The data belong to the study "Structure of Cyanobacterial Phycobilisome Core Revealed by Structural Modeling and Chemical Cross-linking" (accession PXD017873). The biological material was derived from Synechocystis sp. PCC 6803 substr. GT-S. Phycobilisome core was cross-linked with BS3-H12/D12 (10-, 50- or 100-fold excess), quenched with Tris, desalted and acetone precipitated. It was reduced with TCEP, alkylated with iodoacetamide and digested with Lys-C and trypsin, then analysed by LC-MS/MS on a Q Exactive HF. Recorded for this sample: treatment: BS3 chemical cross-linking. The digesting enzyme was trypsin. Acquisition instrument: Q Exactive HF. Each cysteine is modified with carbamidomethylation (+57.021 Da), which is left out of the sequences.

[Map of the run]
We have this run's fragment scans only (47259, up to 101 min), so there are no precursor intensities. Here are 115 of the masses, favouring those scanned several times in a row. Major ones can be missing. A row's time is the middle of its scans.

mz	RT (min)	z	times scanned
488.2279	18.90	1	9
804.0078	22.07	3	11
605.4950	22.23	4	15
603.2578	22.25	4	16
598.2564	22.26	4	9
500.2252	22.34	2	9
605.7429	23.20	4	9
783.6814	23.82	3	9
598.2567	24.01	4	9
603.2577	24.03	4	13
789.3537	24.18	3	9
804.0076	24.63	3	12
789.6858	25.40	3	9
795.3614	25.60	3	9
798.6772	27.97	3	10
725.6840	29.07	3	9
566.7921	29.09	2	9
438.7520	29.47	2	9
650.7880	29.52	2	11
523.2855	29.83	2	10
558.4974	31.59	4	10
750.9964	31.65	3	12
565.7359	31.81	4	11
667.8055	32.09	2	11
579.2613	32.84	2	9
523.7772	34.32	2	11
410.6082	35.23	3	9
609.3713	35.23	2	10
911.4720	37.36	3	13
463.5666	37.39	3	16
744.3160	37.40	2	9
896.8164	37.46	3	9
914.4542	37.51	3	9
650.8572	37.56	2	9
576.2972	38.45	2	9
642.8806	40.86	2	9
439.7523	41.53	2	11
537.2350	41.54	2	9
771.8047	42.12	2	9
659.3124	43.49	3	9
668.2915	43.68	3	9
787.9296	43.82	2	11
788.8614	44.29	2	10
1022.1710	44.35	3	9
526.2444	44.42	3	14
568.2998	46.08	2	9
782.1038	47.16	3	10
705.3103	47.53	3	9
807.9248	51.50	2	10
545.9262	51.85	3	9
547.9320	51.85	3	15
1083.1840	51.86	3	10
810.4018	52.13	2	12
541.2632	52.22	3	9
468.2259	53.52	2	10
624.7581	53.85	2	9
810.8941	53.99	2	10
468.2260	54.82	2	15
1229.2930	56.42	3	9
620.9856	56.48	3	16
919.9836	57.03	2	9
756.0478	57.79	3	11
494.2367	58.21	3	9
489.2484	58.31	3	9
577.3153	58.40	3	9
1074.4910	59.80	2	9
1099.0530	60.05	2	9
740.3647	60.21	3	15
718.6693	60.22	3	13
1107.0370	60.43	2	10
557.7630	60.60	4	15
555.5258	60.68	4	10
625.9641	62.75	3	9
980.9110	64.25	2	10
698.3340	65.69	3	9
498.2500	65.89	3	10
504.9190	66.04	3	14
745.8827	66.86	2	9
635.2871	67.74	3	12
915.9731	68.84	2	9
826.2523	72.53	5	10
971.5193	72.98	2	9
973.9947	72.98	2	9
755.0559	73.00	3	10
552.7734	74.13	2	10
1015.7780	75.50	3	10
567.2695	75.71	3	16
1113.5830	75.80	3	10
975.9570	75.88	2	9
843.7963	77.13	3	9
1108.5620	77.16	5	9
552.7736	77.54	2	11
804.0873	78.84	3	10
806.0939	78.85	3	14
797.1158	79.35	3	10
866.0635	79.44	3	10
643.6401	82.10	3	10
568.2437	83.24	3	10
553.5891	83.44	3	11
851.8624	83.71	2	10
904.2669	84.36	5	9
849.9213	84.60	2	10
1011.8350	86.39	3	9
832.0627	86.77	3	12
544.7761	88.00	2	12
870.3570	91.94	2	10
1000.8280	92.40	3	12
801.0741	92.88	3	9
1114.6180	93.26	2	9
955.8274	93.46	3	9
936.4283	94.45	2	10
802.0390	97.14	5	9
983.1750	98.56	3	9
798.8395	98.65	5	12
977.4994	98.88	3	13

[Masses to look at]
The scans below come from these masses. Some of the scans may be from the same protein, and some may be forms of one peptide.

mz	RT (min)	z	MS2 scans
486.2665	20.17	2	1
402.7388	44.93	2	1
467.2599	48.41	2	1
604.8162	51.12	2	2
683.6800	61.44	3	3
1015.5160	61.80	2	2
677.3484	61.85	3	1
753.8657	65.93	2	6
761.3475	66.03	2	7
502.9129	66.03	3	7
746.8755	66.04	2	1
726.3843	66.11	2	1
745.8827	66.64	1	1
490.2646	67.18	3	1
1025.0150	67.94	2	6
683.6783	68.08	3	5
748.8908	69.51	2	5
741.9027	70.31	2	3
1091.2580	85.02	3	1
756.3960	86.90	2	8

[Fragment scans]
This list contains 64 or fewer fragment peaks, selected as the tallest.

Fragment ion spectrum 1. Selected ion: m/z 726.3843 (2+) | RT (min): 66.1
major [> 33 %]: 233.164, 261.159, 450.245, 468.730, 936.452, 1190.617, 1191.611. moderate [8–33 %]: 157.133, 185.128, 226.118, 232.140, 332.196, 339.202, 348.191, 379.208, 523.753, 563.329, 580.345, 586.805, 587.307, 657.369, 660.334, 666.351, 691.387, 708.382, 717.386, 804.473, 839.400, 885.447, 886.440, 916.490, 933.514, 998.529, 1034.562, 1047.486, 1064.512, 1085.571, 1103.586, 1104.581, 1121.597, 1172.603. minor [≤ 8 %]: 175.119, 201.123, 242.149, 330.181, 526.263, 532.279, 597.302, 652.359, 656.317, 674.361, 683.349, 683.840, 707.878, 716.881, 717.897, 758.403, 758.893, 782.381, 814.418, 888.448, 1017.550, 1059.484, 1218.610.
Best match: unknown

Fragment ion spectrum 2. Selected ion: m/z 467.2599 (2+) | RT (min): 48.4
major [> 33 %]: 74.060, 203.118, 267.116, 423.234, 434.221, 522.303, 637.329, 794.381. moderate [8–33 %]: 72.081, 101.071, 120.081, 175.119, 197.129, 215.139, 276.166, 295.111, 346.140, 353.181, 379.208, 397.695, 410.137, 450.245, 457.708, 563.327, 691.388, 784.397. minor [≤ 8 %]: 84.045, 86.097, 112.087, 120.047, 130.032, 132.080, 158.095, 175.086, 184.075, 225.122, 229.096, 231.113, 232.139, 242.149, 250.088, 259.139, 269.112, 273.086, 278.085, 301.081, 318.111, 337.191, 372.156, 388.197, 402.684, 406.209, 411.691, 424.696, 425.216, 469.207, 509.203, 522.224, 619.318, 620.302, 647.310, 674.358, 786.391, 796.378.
Best match: ELQIAFGR
ID confidence: good
Fragment assignments:
175.119 → y1
232.139 → y2
379.208 → y3
450.245 → y4
563.327 → y5
691.388 → y6
158.095 → y1-NH3
674.358 → y6-NH3
225.122 → b2-H2O
353.181 → b3-H2O
215.139 → a2
84.045 → immonium E-H2O
86.097 → immonium L/I
101.071 → immonium Q
112.087 → immonium R-NH3
120.081 → immonium F

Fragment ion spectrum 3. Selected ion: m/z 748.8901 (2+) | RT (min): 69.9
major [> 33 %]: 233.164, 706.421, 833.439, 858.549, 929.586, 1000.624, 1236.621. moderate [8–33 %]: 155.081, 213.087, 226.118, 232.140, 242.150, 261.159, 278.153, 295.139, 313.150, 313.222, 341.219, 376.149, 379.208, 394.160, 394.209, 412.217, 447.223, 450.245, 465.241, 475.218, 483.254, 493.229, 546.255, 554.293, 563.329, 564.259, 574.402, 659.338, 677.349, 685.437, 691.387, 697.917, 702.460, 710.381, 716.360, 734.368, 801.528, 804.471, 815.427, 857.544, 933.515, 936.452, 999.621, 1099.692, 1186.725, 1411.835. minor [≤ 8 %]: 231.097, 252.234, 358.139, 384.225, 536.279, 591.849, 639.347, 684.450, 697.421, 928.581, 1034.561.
Best match: FLS[Formyl]STELQIAFGR
ID confidence: tentative
Also possible: FLSS[Formyl]TELQIAFGR - tentative
Too few site-determining ions to place the modification firmly.
Fragment assignments (top candidate):
232.140 → y2
379.208 → y3
450.245 → y4
563.329 → y5
691.387 → y6
804.471 → y7
933.515 → y8
1034.561 → y9
1236.621 → y11
261.159 → b2
546.255 → b5-H2O
233.164 → a2

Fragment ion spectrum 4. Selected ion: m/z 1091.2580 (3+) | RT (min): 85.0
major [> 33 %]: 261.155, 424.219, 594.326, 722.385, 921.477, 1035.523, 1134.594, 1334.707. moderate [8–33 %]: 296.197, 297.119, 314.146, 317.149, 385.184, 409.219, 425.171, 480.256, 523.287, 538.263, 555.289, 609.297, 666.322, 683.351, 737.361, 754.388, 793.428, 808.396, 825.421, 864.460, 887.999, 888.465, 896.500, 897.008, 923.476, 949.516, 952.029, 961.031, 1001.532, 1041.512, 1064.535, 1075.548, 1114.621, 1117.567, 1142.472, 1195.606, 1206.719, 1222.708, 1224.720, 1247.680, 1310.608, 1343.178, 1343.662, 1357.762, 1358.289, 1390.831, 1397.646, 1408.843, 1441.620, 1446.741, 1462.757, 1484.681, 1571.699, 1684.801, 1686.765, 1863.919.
Best match: LRQANAGLQAAKALTDNAQSLVNGAAQAVYNK at M+2
ID confidence: good
Fragment assignments:
261.155 → y2
424.219 → y3
523.287 → y4
594.326 → y5
722.385 → y6
793.428 → y7
864.460 → y8
921.477 → y9
1035.523 → y10
1134.594 → y11
1247.680 → y12
1334.707 → y13
1462.757 → y14
1863.919 → y18
1222.708 → b12
1117.567 → y11-NH3
314.146 → int(QAN)
385.184 → int(QANA)

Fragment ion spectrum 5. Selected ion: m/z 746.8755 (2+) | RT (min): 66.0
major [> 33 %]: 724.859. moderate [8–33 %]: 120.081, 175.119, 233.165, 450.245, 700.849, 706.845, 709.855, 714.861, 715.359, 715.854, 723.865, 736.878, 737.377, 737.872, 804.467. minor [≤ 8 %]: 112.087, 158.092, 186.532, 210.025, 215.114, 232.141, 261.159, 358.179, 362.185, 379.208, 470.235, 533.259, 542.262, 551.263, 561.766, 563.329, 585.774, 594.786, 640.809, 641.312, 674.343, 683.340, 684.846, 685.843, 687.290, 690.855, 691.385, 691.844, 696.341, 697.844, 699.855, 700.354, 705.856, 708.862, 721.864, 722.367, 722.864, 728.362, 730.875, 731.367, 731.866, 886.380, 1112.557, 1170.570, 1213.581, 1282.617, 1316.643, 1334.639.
Against scan 2, this peptide measures about 559.23 Da heavier. Recurring here: scan 2's y1, y2, y3, y4, y5 and y6.
Best match: FLSSTELQIAFGR + an aluminium ion in place of three protons (+23.958 Da) (site open)
ID confidence: good
Fragment assignments:
175.119 → y1
232.141 → y2
379.208 → y3
450.245 → y4
563.329 → y5
691.385 → y6
804.467 → y7
261.159 → b2
158.092 → y1-NH3
215.114 → y2-NH3
362.185 → y3-NH3
470.235 → y8-H2O^2
233.165 → a2
737.872 → prec-H2O^2
112.087 → immonium R-NH3
120.081 → immonium F

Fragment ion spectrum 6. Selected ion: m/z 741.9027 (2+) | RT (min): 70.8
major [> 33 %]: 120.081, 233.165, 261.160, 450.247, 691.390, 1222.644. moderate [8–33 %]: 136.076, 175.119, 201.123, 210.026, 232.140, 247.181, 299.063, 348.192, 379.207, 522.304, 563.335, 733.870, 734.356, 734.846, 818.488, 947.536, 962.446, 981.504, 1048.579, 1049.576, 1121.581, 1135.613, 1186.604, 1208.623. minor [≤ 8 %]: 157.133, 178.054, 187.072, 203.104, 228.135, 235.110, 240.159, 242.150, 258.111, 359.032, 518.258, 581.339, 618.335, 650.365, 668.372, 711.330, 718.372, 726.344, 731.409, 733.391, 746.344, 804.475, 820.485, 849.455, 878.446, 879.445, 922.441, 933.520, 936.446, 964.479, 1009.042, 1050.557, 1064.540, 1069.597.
Against scan 5, the neutral mass is about 9.95 Da lighter. Shared peaks include that scan's b2, y1, y2, y3, y4, y5, y6 and y7.
Best match: FLSSTE[Methyl]LQIAFGR
ID confidence: good
Fragment assignments:
175.119 → y1
232.140 → y2
379.207 → y3
450.247 → y4
563.335 → y5
691.390 → y6
804.475 → y7
947.536 → y8
1048.579 → y9
1135.613 → y10
1222.644 → y11
668.372 → y12^2
261.160 → b2
348.192 → b3
518.258 → b5-H2O
233.165 → a2
733.391 → prec-NH3^2
201.123 → int(LS)
242.150 → int(LQ)
120.081 → immonium F
1049.576 → y9 M+1

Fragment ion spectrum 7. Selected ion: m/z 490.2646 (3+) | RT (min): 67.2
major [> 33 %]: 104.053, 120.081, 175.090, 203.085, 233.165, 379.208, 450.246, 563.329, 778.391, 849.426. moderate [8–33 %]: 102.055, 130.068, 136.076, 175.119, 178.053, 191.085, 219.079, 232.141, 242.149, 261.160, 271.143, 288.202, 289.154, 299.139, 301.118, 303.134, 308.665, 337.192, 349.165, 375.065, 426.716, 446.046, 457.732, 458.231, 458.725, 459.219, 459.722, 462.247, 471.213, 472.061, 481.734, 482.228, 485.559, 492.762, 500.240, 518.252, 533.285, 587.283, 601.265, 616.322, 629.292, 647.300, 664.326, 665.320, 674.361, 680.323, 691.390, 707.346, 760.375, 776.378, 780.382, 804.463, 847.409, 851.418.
Relative to scan 6, the neutral mass is about 14.02 Da lighter. The peaks in common include scan 6's b2, y1, y2, y3, y4, y5 and y6.
Best match: FLSSTELQIAFGR
ID confidence: firm
Fragment assignments:
175.119 → y1
232.141 → y2
379.208 → y3
450.246 → y4
563.329 → y5
691.390 → y6
261.160 → b2
665.320 → b6
778.391 → b7
674.361 → y6-NH3
647.300 → b6-H2O
233.165 → a2
242.149 → int(LQ)
102.055 → immonium E
120.081 → immonium F

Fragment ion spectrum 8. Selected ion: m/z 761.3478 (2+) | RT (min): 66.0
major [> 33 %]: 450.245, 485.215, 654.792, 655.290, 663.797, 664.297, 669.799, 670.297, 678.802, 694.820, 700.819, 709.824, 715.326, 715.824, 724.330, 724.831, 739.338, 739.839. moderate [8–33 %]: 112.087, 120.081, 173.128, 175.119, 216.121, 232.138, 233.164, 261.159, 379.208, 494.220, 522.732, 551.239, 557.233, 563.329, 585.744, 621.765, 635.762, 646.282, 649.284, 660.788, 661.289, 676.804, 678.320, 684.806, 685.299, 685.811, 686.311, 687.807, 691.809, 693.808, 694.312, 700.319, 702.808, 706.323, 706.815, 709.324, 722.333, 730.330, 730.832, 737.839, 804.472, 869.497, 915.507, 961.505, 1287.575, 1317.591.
Against scan 7, the neutral mass is about 52.91 Da heavier. Recurring here: that scan's b2, y1, y2, y3, y4 and y5.
Best match: FLSSTELQIAFGR plus an iron(III) ion in place of three protons (+52.911 Da), site not determined
ID confidence: good
Fragment assignments:
175.119 → y1
232.138 → y2
379.208 → y3
450.245 → y4
563.329 → y5
804.472 → y7
687.807 → y12^2
261.159 → b2
678.802 → y12-H2O^2
233.164 → a2
112.087 → immonium R-NH3
120.081 → immonium F

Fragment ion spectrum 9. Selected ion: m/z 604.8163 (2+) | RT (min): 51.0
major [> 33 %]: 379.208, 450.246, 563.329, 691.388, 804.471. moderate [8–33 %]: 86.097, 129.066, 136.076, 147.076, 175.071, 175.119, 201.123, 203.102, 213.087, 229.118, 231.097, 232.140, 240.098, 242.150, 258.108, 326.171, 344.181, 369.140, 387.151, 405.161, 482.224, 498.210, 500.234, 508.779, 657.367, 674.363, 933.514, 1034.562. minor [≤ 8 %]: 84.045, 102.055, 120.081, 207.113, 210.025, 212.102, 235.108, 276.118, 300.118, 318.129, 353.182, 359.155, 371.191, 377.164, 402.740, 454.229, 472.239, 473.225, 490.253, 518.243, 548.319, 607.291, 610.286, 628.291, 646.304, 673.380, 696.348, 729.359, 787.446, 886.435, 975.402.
Relative to scan 7, the neutral mass is about 260.15 Da lighter. Shared peaks include scan 7's y1, y2, y3, y4, y5 and y6. Shifted by that mass: scan 7's b6 to 405.161 (b4 here), b7 to 518.243 (b5 here).
Best match: SSTELQIAFGR
ID confidence: firm
Fragment assignments:
175.119 → y1
232.140 → y2
379.208 → y3
450.246 → y4
563.329 → y5
691.388 → y6
804.471 → y7
402.740 → y7^2
933.514 → y8
1034.562 → y9
175.071 → b2
276.118 → b3
405.161 → b4
518.243 → b5
646.304 → b6
674.363 → y6-NH3
787.446 → y7-NH3
508.779 → y9-H2O^2
258.108 → b3-H2O
387.151 → b4-H2O
500.234 → b5-H2O
628.291 → b6-H2O
147.076 → a2
377.164 → a4
490.253 → a5
203.102 → int(TE-CO)
213.087 → int(TE-H2O)
231.097 → int(TE)
242.150 → int(LQ)
300.118 → int(STE-H2O)
318.129 → int(STE)
326.171 → int(TEL-H2O)
344.181 → int(TEL)
353.182 → int(ELQ-H2O)
371.191 → int(ELQ)
472.239 → int(TELQ)
84.045 → immonium E-H2O
86.097 → immonium L/I
102.055 → immonium E
120.081 → immonium F

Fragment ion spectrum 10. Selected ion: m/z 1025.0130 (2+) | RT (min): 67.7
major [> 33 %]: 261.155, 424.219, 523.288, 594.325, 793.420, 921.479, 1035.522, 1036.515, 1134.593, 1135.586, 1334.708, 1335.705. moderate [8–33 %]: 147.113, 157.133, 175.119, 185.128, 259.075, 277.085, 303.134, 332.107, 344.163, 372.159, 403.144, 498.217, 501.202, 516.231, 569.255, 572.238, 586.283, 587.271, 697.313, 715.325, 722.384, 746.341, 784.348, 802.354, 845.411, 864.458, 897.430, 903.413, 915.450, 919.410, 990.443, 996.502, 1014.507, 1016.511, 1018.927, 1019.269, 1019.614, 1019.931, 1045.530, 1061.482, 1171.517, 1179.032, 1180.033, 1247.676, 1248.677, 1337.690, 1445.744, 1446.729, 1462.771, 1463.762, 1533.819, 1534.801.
Best match: ALTDN[Deamidated]AQSLVNGAAQAVYNK
ID confidence: good
Also possible: ALTDNAQ[Deamidated]SLVNGAAQAVYNK - speculative
Too few site-determining ions to place the modification firmly.
Fragment assignments (top candidate):
147.113 → y1
261.155 → y2
424.219 → y3
523.288 → y4
594.325 → y5
722.384 → y6
793.420 → y7
864.458 → y8
921.479 → y9
1035.522 → y10
1134.593 → y11
1247.676 → y12
1334.708 → y13
1462.771 → y14
185.128 → b2
516.231 → b5
587.271 → b6
715.325 → b7
802.354 → b8
915.450 → b9
1014.507 → b10
1445.744 → y14-NH3
498.217 → b5-H2O
569.255 → b6-H2O
697.313 → b7-H2O
784.348 → b8-H2O
897.430 → b9-H2O
996.502 → b10-H2O
157.133 → a2
1016.511 → prec-NH3^2
332.107 → int(TDN[Deamidated])
403.144 → int(TDN[Deamidated]A)
1248.677 → y12 M+1
1335.705 → y13 M+1
1463.762 → y14 M+1

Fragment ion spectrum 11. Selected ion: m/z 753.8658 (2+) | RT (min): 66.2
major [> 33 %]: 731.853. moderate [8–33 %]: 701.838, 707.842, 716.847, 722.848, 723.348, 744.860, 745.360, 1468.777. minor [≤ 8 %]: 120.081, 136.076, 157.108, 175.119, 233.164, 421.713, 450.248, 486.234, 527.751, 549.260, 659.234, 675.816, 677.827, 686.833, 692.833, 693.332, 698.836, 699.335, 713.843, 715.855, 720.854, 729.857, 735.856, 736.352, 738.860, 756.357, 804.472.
Best match: FLSSTELQIAFGR plus a calcium ion in place of two protons (+37.947 Da), site not determined
ID confidence: tentative
Fragment assignments:
175.119 → y1
450.248 → y4
804.472 → y7
486.234 → y8^2
157.108 → y1-H2O
527.751 → y9-H2O^2
233.164 → a2
744.860 → prec-H2O^2
745.360 → prec-NH3^2
120.081 → immonium F

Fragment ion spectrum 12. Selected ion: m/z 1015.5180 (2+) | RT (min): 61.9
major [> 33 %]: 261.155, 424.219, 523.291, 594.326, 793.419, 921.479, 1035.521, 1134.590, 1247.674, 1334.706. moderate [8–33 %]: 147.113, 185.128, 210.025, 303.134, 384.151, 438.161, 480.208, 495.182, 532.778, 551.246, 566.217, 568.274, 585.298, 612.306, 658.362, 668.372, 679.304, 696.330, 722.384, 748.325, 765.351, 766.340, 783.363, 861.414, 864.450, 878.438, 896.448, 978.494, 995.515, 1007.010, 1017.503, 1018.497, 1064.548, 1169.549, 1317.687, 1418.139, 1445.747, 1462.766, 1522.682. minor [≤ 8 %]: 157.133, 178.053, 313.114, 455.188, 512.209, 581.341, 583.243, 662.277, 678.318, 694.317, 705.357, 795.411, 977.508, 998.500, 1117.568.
Against scan 10, this peptide measures about 18.99 Da lighter. The peaks in common include scan 10's y7, y8, y9, y10, y11, y12, y13 and y14. Moved by the same mass: that scan's b6 to 568.274, b7 to 696.330, b8 to 783.363, b9 to 896.448, b10 to 995.515.
Best match: ALTD[Dehydrated]NAQSLVNGAAQAVYNK
ID confidence: fair
Also possible: ALT[Dehydrated]DNAQSLVNGAAQAVYNK - speculative
Too few site-determining ions to place the modification firmly.
Fragment assignments (top candidate):
147.113 → y1
261.155 → y2
424.219 → y3
523.291 → y4
594.326 → y5
722.384 → y6
793.419 → y7
864.450 → y8
921.479 → y9
1035.521 → y10
1134.590 → y11
1247.674 → y12
1334.706 → y13
1462.766 → y14
185.128 → b2
568.274 → b6
696.330 → b7
783.363 → b8
896.448 → b9
995.515 → b10
705.357 → y6-NH3
1018.497 → y10-NH3
1117.568 → y11-NH3
1317.687 → y13-NH3
1445.747 → y14-NH3
480.208 → b5-NH3
551.246 → b6-NH3
678.318 → b7-H2O
679.304 → b7-NH3
765.351 → b8-H2O
766.340 → b8-NH3
878.438 → b9-H2O
977.508 → b10-H2O
978.494 → b10-NH3
157.133 → a2
1007.010 → prec-NH3^2
313.114 → int(TD[Dehydrated]N)
384.151 → int(TD[Dehydrated]NA)

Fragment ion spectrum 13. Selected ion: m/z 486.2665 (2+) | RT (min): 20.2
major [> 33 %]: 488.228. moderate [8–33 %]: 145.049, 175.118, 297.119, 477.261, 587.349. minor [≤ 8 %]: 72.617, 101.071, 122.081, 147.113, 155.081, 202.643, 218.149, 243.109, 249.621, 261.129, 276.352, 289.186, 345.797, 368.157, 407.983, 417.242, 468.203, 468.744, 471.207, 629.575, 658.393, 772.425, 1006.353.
Best match: QANAGLQAAK
ID confidence: firm
Fragment assignments:
147.113 → y1
218.149 → y2
289.186 → y3
417.242 → y4
587.349 → y6
658.393 → y7
772.425 → y8
297.119 → b3-NH3
368.157 → b4-NH3
101.071 → a1
477.261 → prec-H2O^2
243.109 → int(NAG)

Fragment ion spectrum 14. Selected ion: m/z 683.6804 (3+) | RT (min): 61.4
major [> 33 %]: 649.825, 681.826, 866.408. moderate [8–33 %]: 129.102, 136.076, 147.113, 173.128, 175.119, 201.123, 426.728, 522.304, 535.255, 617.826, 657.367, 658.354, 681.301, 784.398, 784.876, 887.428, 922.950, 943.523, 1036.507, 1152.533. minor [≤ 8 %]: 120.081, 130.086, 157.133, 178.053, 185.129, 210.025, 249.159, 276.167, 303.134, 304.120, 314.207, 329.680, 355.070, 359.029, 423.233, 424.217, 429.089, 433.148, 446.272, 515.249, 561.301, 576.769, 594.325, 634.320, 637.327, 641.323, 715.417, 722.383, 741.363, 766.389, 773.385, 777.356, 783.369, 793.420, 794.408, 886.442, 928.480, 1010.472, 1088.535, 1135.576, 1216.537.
The same neutral mass as scan 10, at another charge, but 6 min earlier. A modification may sit on another residue here, which would move the fragments between the two sites. Shared peaks include scan 10's b2, y1, y3, y5, y6 and y7.
Best match: ALTDNAQSLVN[Deamidated]GAAQAVYNK
ID confidence: good
Fragment assignments:
147.113 → y1
424.217 → y3
594.325 → y5
722.383 → y6
793.420 → y7
1036.507 → y10
1135.576 → y11
185.129 → b2
515.249 → b5
129.102 → y1-H2O
130.086 → y1-NH3
783.369 → b8-H2O
157.133 → a2
136.076 → immonium Y

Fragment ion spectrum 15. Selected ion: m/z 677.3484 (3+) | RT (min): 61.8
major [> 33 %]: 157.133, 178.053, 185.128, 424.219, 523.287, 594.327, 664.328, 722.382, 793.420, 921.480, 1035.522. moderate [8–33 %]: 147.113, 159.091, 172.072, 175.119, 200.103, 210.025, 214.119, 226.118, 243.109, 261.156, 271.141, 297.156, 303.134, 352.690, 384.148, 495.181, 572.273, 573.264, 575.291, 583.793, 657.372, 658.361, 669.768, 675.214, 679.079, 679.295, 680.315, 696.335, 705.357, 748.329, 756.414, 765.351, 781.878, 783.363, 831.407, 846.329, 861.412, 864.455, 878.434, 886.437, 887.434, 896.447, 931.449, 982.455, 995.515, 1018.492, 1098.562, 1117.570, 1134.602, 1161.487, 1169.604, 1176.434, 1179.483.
Against scan 10, this peptide measures about 18.99 Da lighter. The peaks in common include scan 10's y3, y4, y5, y6, y7, y8, y9 and y10. Shifted by that mass: scan 10's b7 to 696.335, b8 to 783.363, b9 to 896.447, b10 to 995.515.
Best match: ALTD[Dehydrated]NAQSLVNGAAQAVYNK
ID confidence: tentative
Also possible: ALT[Dehydrated]DNAQSLVNGAAQAVYNK - speculative
Too few site-determining ions to place the modification firmly.
Fragment assignments (top candidate):
147.113 → y1
261.156 → y2
424.219 → y3
523.287 → y4
594.327 → y5
722.382 → y6
793.420 → y7
864.455 → y8
921.480 → y9
1035.522 → y10
185.128 → b2
696.335 → b7
783.363 → b8
896.447 → b9
995.515 → b10
705.357 → y6-NH3
1018.492 → y10-NH3
1117.570 → y11-NH3
765.351 → b8-H2O
878.434 → b9-H2O
157.133 → a2
172.072 → int(NG)
200.103 → int(AQ)
214.119 → int(VN)
243.109 → int(NGA)
271.141 → int(VNG)
384.148 → int(TD[Dehydrated]NA)

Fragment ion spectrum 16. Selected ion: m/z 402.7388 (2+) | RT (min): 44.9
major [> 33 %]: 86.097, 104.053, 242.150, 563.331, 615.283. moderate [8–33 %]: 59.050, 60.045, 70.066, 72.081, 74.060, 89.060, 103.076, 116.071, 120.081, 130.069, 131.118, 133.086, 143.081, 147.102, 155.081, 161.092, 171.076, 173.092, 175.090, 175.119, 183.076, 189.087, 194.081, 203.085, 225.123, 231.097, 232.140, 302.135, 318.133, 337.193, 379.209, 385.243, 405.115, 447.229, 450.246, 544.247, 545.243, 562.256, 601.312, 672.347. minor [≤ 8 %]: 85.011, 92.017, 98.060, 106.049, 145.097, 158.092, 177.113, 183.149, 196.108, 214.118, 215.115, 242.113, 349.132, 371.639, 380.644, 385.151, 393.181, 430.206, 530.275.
Relative to scan 2, this peptide measures about 129.04 Da lighter. Recurring here: scan 2's y1, y2, y3, y4 and y5.
Best match: LQIAFGR
ID confidence: firm
Fragment assignments:
175.119 → y1
232.140 → y2
379.209 → y3
450.246 → y4
563.331 → y5
242.150 → b2
158.092 → y1-NH3
215.115 → y2-NH3
225.123 → b2-NH3
86.097 → immonium L/I
120.081 → immonium F

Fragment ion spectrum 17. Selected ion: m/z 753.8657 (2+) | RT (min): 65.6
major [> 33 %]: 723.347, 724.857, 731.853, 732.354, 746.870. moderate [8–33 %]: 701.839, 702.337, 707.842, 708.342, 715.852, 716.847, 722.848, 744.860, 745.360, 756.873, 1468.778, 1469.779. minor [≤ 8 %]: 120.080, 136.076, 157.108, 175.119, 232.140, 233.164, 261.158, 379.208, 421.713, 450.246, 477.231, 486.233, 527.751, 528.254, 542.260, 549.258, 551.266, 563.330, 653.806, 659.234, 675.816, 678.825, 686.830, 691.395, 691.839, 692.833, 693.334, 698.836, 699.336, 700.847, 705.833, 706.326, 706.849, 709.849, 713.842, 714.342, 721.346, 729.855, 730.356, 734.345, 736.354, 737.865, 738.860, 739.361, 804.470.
Best match: FLSSTELQIAFGR plus a calcium ion in place of two protons (+37.947 Da), site not determined
ID confidence: tentative
Fragment assignments:
175.119 → y1
232.140 → y2
379.208 → y3
450.246 → y4
563.330 → y5
691.395 → y6
804.470 → y7
486.233 → y8^2
261.158 → b2
157.108 → y1-H2O
477.231 → y8-H2O^2
527.751 → y9-H2O^2
233.164 → a2
744.860 → prec-H2O^2
745.360 → prec-NH3^2
120.080 → immonium F
528.254 → y9-H2O^2 M+1

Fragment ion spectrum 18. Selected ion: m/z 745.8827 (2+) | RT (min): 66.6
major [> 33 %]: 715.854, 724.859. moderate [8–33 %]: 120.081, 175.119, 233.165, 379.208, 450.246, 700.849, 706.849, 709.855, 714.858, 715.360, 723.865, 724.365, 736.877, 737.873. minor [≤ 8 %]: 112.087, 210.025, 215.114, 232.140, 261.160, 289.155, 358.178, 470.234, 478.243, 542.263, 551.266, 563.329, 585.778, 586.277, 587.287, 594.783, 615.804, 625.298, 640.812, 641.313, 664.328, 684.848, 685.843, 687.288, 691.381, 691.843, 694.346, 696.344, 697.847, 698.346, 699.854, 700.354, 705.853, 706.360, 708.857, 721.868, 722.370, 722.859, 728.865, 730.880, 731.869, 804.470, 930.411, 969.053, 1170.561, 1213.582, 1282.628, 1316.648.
Compared with scan 7, the neutral mass is about 21.98 Da heavier. The peaks in common include that scan's b2, y1, y2, y3, y4, y5 and y6. Moved by the same mass: that scan's b6 to 687.288.
Best match: FLSSTELQIAFGR and a sodium ion in place of a proton (+21.982 Da), position not fixed by the fragments
ID confidence: good
Fragment assignments:
175.119 → y1
232.140 → y2
379.208 → y3
450.246 → y4
563.329 → y5
691.381 → y6
804.470 → y7
615.804 → y11^2
261.160 → b2
687.288 → b6
1316.648 → b12
215.114 → y2-NH3
1213.582 → y11-NH3
233.165 → a2
736.877 → prec-H2O^2
112.087 → immonium R-NH3
120.081 → immonium F

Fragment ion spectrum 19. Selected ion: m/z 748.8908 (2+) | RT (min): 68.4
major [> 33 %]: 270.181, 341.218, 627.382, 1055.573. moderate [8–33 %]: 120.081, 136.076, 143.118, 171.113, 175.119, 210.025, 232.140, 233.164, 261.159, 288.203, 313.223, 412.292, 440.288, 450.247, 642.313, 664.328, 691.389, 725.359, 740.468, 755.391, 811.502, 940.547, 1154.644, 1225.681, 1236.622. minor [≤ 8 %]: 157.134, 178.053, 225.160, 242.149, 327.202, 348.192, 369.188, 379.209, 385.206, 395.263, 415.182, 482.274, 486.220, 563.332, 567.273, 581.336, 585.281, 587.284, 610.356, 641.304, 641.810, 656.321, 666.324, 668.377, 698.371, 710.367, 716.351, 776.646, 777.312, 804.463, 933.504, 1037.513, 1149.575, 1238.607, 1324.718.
Compared with scan 7, this peptide measures about 28.00 Da heavier. Recurring here: scan 7's b2, y1, y2, y3, y4, y5 and y6.
Best match: FLSS[Formyl]TELQIAFGR
ID confidence: fair
Also possible: FLSST[Formyl]ELQIAFGR - speculative
Too few site-determining ions to place the modification firmly.
Fragment assignments (top candidate):
175.119 → y1
232.140 → y2
379.209 → y3
450.247 → y4
563.332 → y5
691.389 → y6
1236.622 → y11
261.159 → b2
348.192 → b3
233.164 → a2
120.081 → immonium F

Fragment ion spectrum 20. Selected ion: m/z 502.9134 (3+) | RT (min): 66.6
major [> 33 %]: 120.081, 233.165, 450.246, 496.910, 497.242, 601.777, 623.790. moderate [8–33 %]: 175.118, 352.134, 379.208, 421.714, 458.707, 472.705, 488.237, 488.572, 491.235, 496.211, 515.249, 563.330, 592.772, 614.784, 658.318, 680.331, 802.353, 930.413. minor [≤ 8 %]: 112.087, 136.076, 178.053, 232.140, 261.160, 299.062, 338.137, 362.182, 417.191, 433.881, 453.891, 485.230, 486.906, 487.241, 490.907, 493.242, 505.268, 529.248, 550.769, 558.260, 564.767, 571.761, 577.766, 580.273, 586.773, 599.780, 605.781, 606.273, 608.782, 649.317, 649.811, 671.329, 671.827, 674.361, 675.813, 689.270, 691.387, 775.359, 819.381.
Compared with scan 7, the neutral mass is about 37.95 Da heavier. Shared peaks include that scan's b2, y1, y2, y3, y4, y5 and y6.
Best match: FLSSTELQIAFGR plus a calcium ion in place of two protons (+37.947 Da), site not determined
ID confidence: good
Fragment assignments:
175.118 → y1
232.140 → y2
379.208 → y3
450.246 → y4
563.330 → y5
691.387 → y6
580.273 → y10^2
623.790 → y11^2
680.331 → y12^2
453.891 → y12^3
261.160 → b2
362.182 → y3-NH3
674.361 → y6-NH3
571.761 → y10-NH3^2
614.784 → y11-H2O^2
671.329 → y12-H2O^2
233.165 → a2
496.910 → prec-H2O^3
497.242 → prec-NH3^3
112.087 → immonium R-NH3
120.081 → immonium F
671.827 → y12-H2O^2 M+1

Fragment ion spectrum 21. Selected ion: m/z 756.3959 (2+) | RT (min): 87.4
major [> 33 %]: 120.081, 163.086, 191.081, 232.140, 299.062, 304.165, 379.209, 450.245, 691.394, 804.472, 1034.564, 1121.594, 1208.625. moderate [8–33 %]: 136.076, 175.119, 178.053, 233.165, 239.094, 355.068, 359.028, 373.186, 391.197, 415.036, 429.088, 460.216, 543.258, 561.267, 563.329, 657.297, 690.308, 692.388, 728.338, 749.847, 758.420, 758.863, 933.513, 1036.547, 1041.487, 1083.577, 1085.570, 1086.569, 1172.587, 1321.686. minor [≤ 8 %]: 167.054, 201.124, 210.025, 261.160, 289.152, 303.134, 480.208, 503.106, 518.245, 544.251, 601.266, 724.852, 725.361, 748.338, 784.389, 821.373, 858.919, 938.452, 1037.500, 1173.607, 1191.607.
Relative to scan 7, this peptide measures about 43.01 Da heavier. Shared peaks include scan 7's y1, y2, y3, y4, y5 and y6. Shifted by that mass: scan 7's b2 to 304.165.
Best match: [Carbamyl]-FLSSTELQIAFGR
ID confidence: good
Fragment assignments:
175.119 → y1
232.140 → y2
379.209 → y3
450.245 → y4
563.329 → y5
691.394 → y6
804.472 → y7
933.513 → y8
1034.564 → y9
1121.594 → y10
1208.625 → y11
191.081 → b1
304.165 → b2
391.197 → b3
1191.607 → y11-NH3
373.186 → b3-H2O
460.216 → b4-H2O
561.267 → b5-H2O
690.308 → b6-H2O
163.086 → a1
201.124 → int(LS)
120.081 → immonium F

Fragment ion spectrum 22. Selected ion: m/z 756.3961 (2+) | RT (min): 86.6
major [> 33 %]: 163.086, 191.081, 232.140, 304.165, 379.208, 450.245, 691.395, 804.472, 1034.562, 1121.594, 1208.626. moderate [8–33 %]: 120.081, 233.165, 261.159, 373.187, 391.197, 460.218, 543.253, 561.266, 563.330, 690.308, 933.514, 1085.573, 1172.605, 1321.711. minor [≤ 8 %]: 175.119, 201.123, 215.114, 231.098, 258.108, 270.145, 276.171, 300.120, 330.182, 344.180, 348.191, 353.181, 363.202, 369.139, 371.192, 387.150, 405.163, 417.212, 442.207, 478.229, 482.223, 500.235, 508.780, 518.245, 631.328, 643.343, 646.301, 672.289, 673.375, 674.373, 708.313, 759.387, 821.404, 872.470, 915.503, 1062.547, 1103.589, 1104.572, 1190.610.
The same precursor as scan 21. Shared peaks include scan 21's y4, y5, y6, y7, y8, y9, y10 and y11.
Best match: [Carbamyl]-FLSSTELQIAFGR
ID confidence: good
Fragment assignments:
175.119 → y1
232.140 → y2
379.208 → y3
450.245 → y4
563.330 → y5
691.395 → y6
804.472 → y7
933.514 → y8
1034.562 → y9
1121.594 → y10
1208.626 → y11
1321.711 → y12
191.081 → b1
304.165 → b2
391.197 → b3
478.229 → b4
708.313 → b6
821.404 → b7
1062.547 → b9
215.114 → y2-NH3
915.503 → y8-H2O
508.780 → y9-H2O^2
1103.589 → y10-H2O
1104.572 → y10-NH3
1190.610 → y11-H2O
373.187 → b3-H2O
460.218 → b4-H2O
561.266 → b5-H2O
690.308 → b6-H2O
163.086 → a1
276.171 → a2
363.202 → a3
201.123 → int(LS)
231.098 → int(TE)
344.180 → int(TEL)
353.181 → int(ELQ-H2O)
371.192 → int(ELQ)
405.163 → int(SSTE)
120.081 → immonium F

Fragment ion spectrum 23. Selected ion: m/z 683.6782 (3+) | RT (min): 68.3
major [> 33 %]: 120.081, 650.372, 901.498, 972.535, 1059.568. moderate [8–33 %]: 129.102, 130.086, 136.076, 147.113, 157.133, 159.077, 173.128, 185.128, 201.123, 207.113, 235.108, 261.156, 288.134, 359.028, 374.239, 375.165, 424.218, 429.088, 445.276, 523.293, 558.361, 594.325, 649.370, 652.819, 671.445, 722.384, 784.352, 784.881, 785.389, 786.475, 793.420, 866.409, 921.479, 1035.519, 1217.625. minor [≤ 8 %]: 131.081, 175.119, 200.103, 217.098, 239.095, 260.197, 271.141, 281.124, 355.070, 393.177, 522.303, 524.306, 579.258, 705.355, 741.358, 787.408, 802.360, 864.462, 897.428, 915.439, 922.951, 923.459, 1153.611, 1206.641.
The same neutral mass as scan 10, in a different charge state. Recurring here: scan 10's y2, y3, y5, y6, y7, y8, y9 and y10.
Best match: ALTDN[Deamidated]AQSLVNGAAQAVYNK
ID confidence: fair
Also possible: ALTDNAQ[Deamidated]SLVNGAAQAVYNK - speculative
Too few site-determining ions to place the modification firmly.
Fragment assignments (top candidate):
147.113 → y1
261.156 → y2
131.081 → y2^2
424.218 → y3
594.325 → y5
722.384 → y6
793.420 → y7
864.462 → y8
921.479 → y9
1035.519 → y10
185.128 → b2
802.360 → b8
915.439 → b9
129.102 → y1-H2O
130.086 → y1-NH3
705.355 → y6-NH3
784.352 → b8-H2O
897.428 → b9-H2O
157.133 → a2
200.103 → int(GAA)
271.141 → int(VNG)
136.076 → immonium Y

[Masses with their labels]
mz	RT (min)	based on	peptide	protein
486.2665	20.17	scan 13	QANAGLQAAK	cpcA
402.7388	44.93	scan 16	LQIAFGR	cpcA
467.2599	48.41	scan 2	ELQIAFGR	cpcA
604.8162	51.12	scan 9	SSTELQIAFGR	cpcA
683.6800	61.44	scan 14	ALTDNAQSLVN[Deamidated]GAAQAVYNK	cpcA
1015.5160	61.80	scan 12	ALTD[Dehydrated]NAQSLVNGAAQAVYNK (site uncertain)	cpcA
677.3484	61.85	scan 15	ALTD[Dehydrated]NAQSLVNGAAQAVYNK (site uncertain)	cpcA
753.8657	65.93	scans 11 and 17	FLSSTELQIAFGR plus a calcium ion in place of two protons (+37.947 Da), site not determined (only a guess)	cpcA, if the peptide is right
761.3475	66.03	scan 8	FLSSTELQIAFGR with an iron(III) ion in place of three protons (+52.911 Da); the site is not settled	cpcA
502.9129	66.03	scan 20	FLSSTELQIAFGR with a calcium ion in place of two protons (+37.947 Da); the site is not settled	cpcA
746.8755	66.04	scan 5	FLSSTELQIAFGR with an aluminium ion in place of three protons (+23.958 Da); the site is not settled	cpcA
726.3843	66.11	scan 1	unknown	-
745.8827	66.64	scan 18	FLSSTELQIAFGR plus a sodium ion in place of a proton (+21.982 Da), site not determined	cpcA
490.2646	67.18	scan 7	FLSSTELQIAFGR	cpcA
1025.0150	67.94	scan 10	ALTDN[Deamidated]AQSLVNGAAQAVYNK (site uncertain)	cpcA
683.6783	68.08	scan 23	ALTDN[Deamidated]AQSLVNGAAQAVYNK (site uncertain)	cpcA
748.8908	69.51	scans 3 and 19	FLSS[Formyl]TELQIAFGR (site uncertain)	cpcA
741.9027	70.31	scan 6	FLSSTE[Methyl]LQIAFGR	cpcA
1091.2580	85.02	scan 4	LRQANAGLQAAKALTDNAQSLVNGAAQAVYNK at M+2	cpcA
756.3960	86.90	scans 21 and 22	[Carbamyl]-FLSSTELQIAFGR	cpcA

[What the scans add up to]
- Scans 2, 3, 4, 5, 6, 7, 8, 9, 10, 12, 13, 14, 15, 16, 18, 19, 20, 21, 22 and 23: 7 peptides of C-phycocyanin alpha subunit (cpcA, Q54715). These scans cover residues 18-62 of its 162 residues. Scans 11 and 17 may belong here too.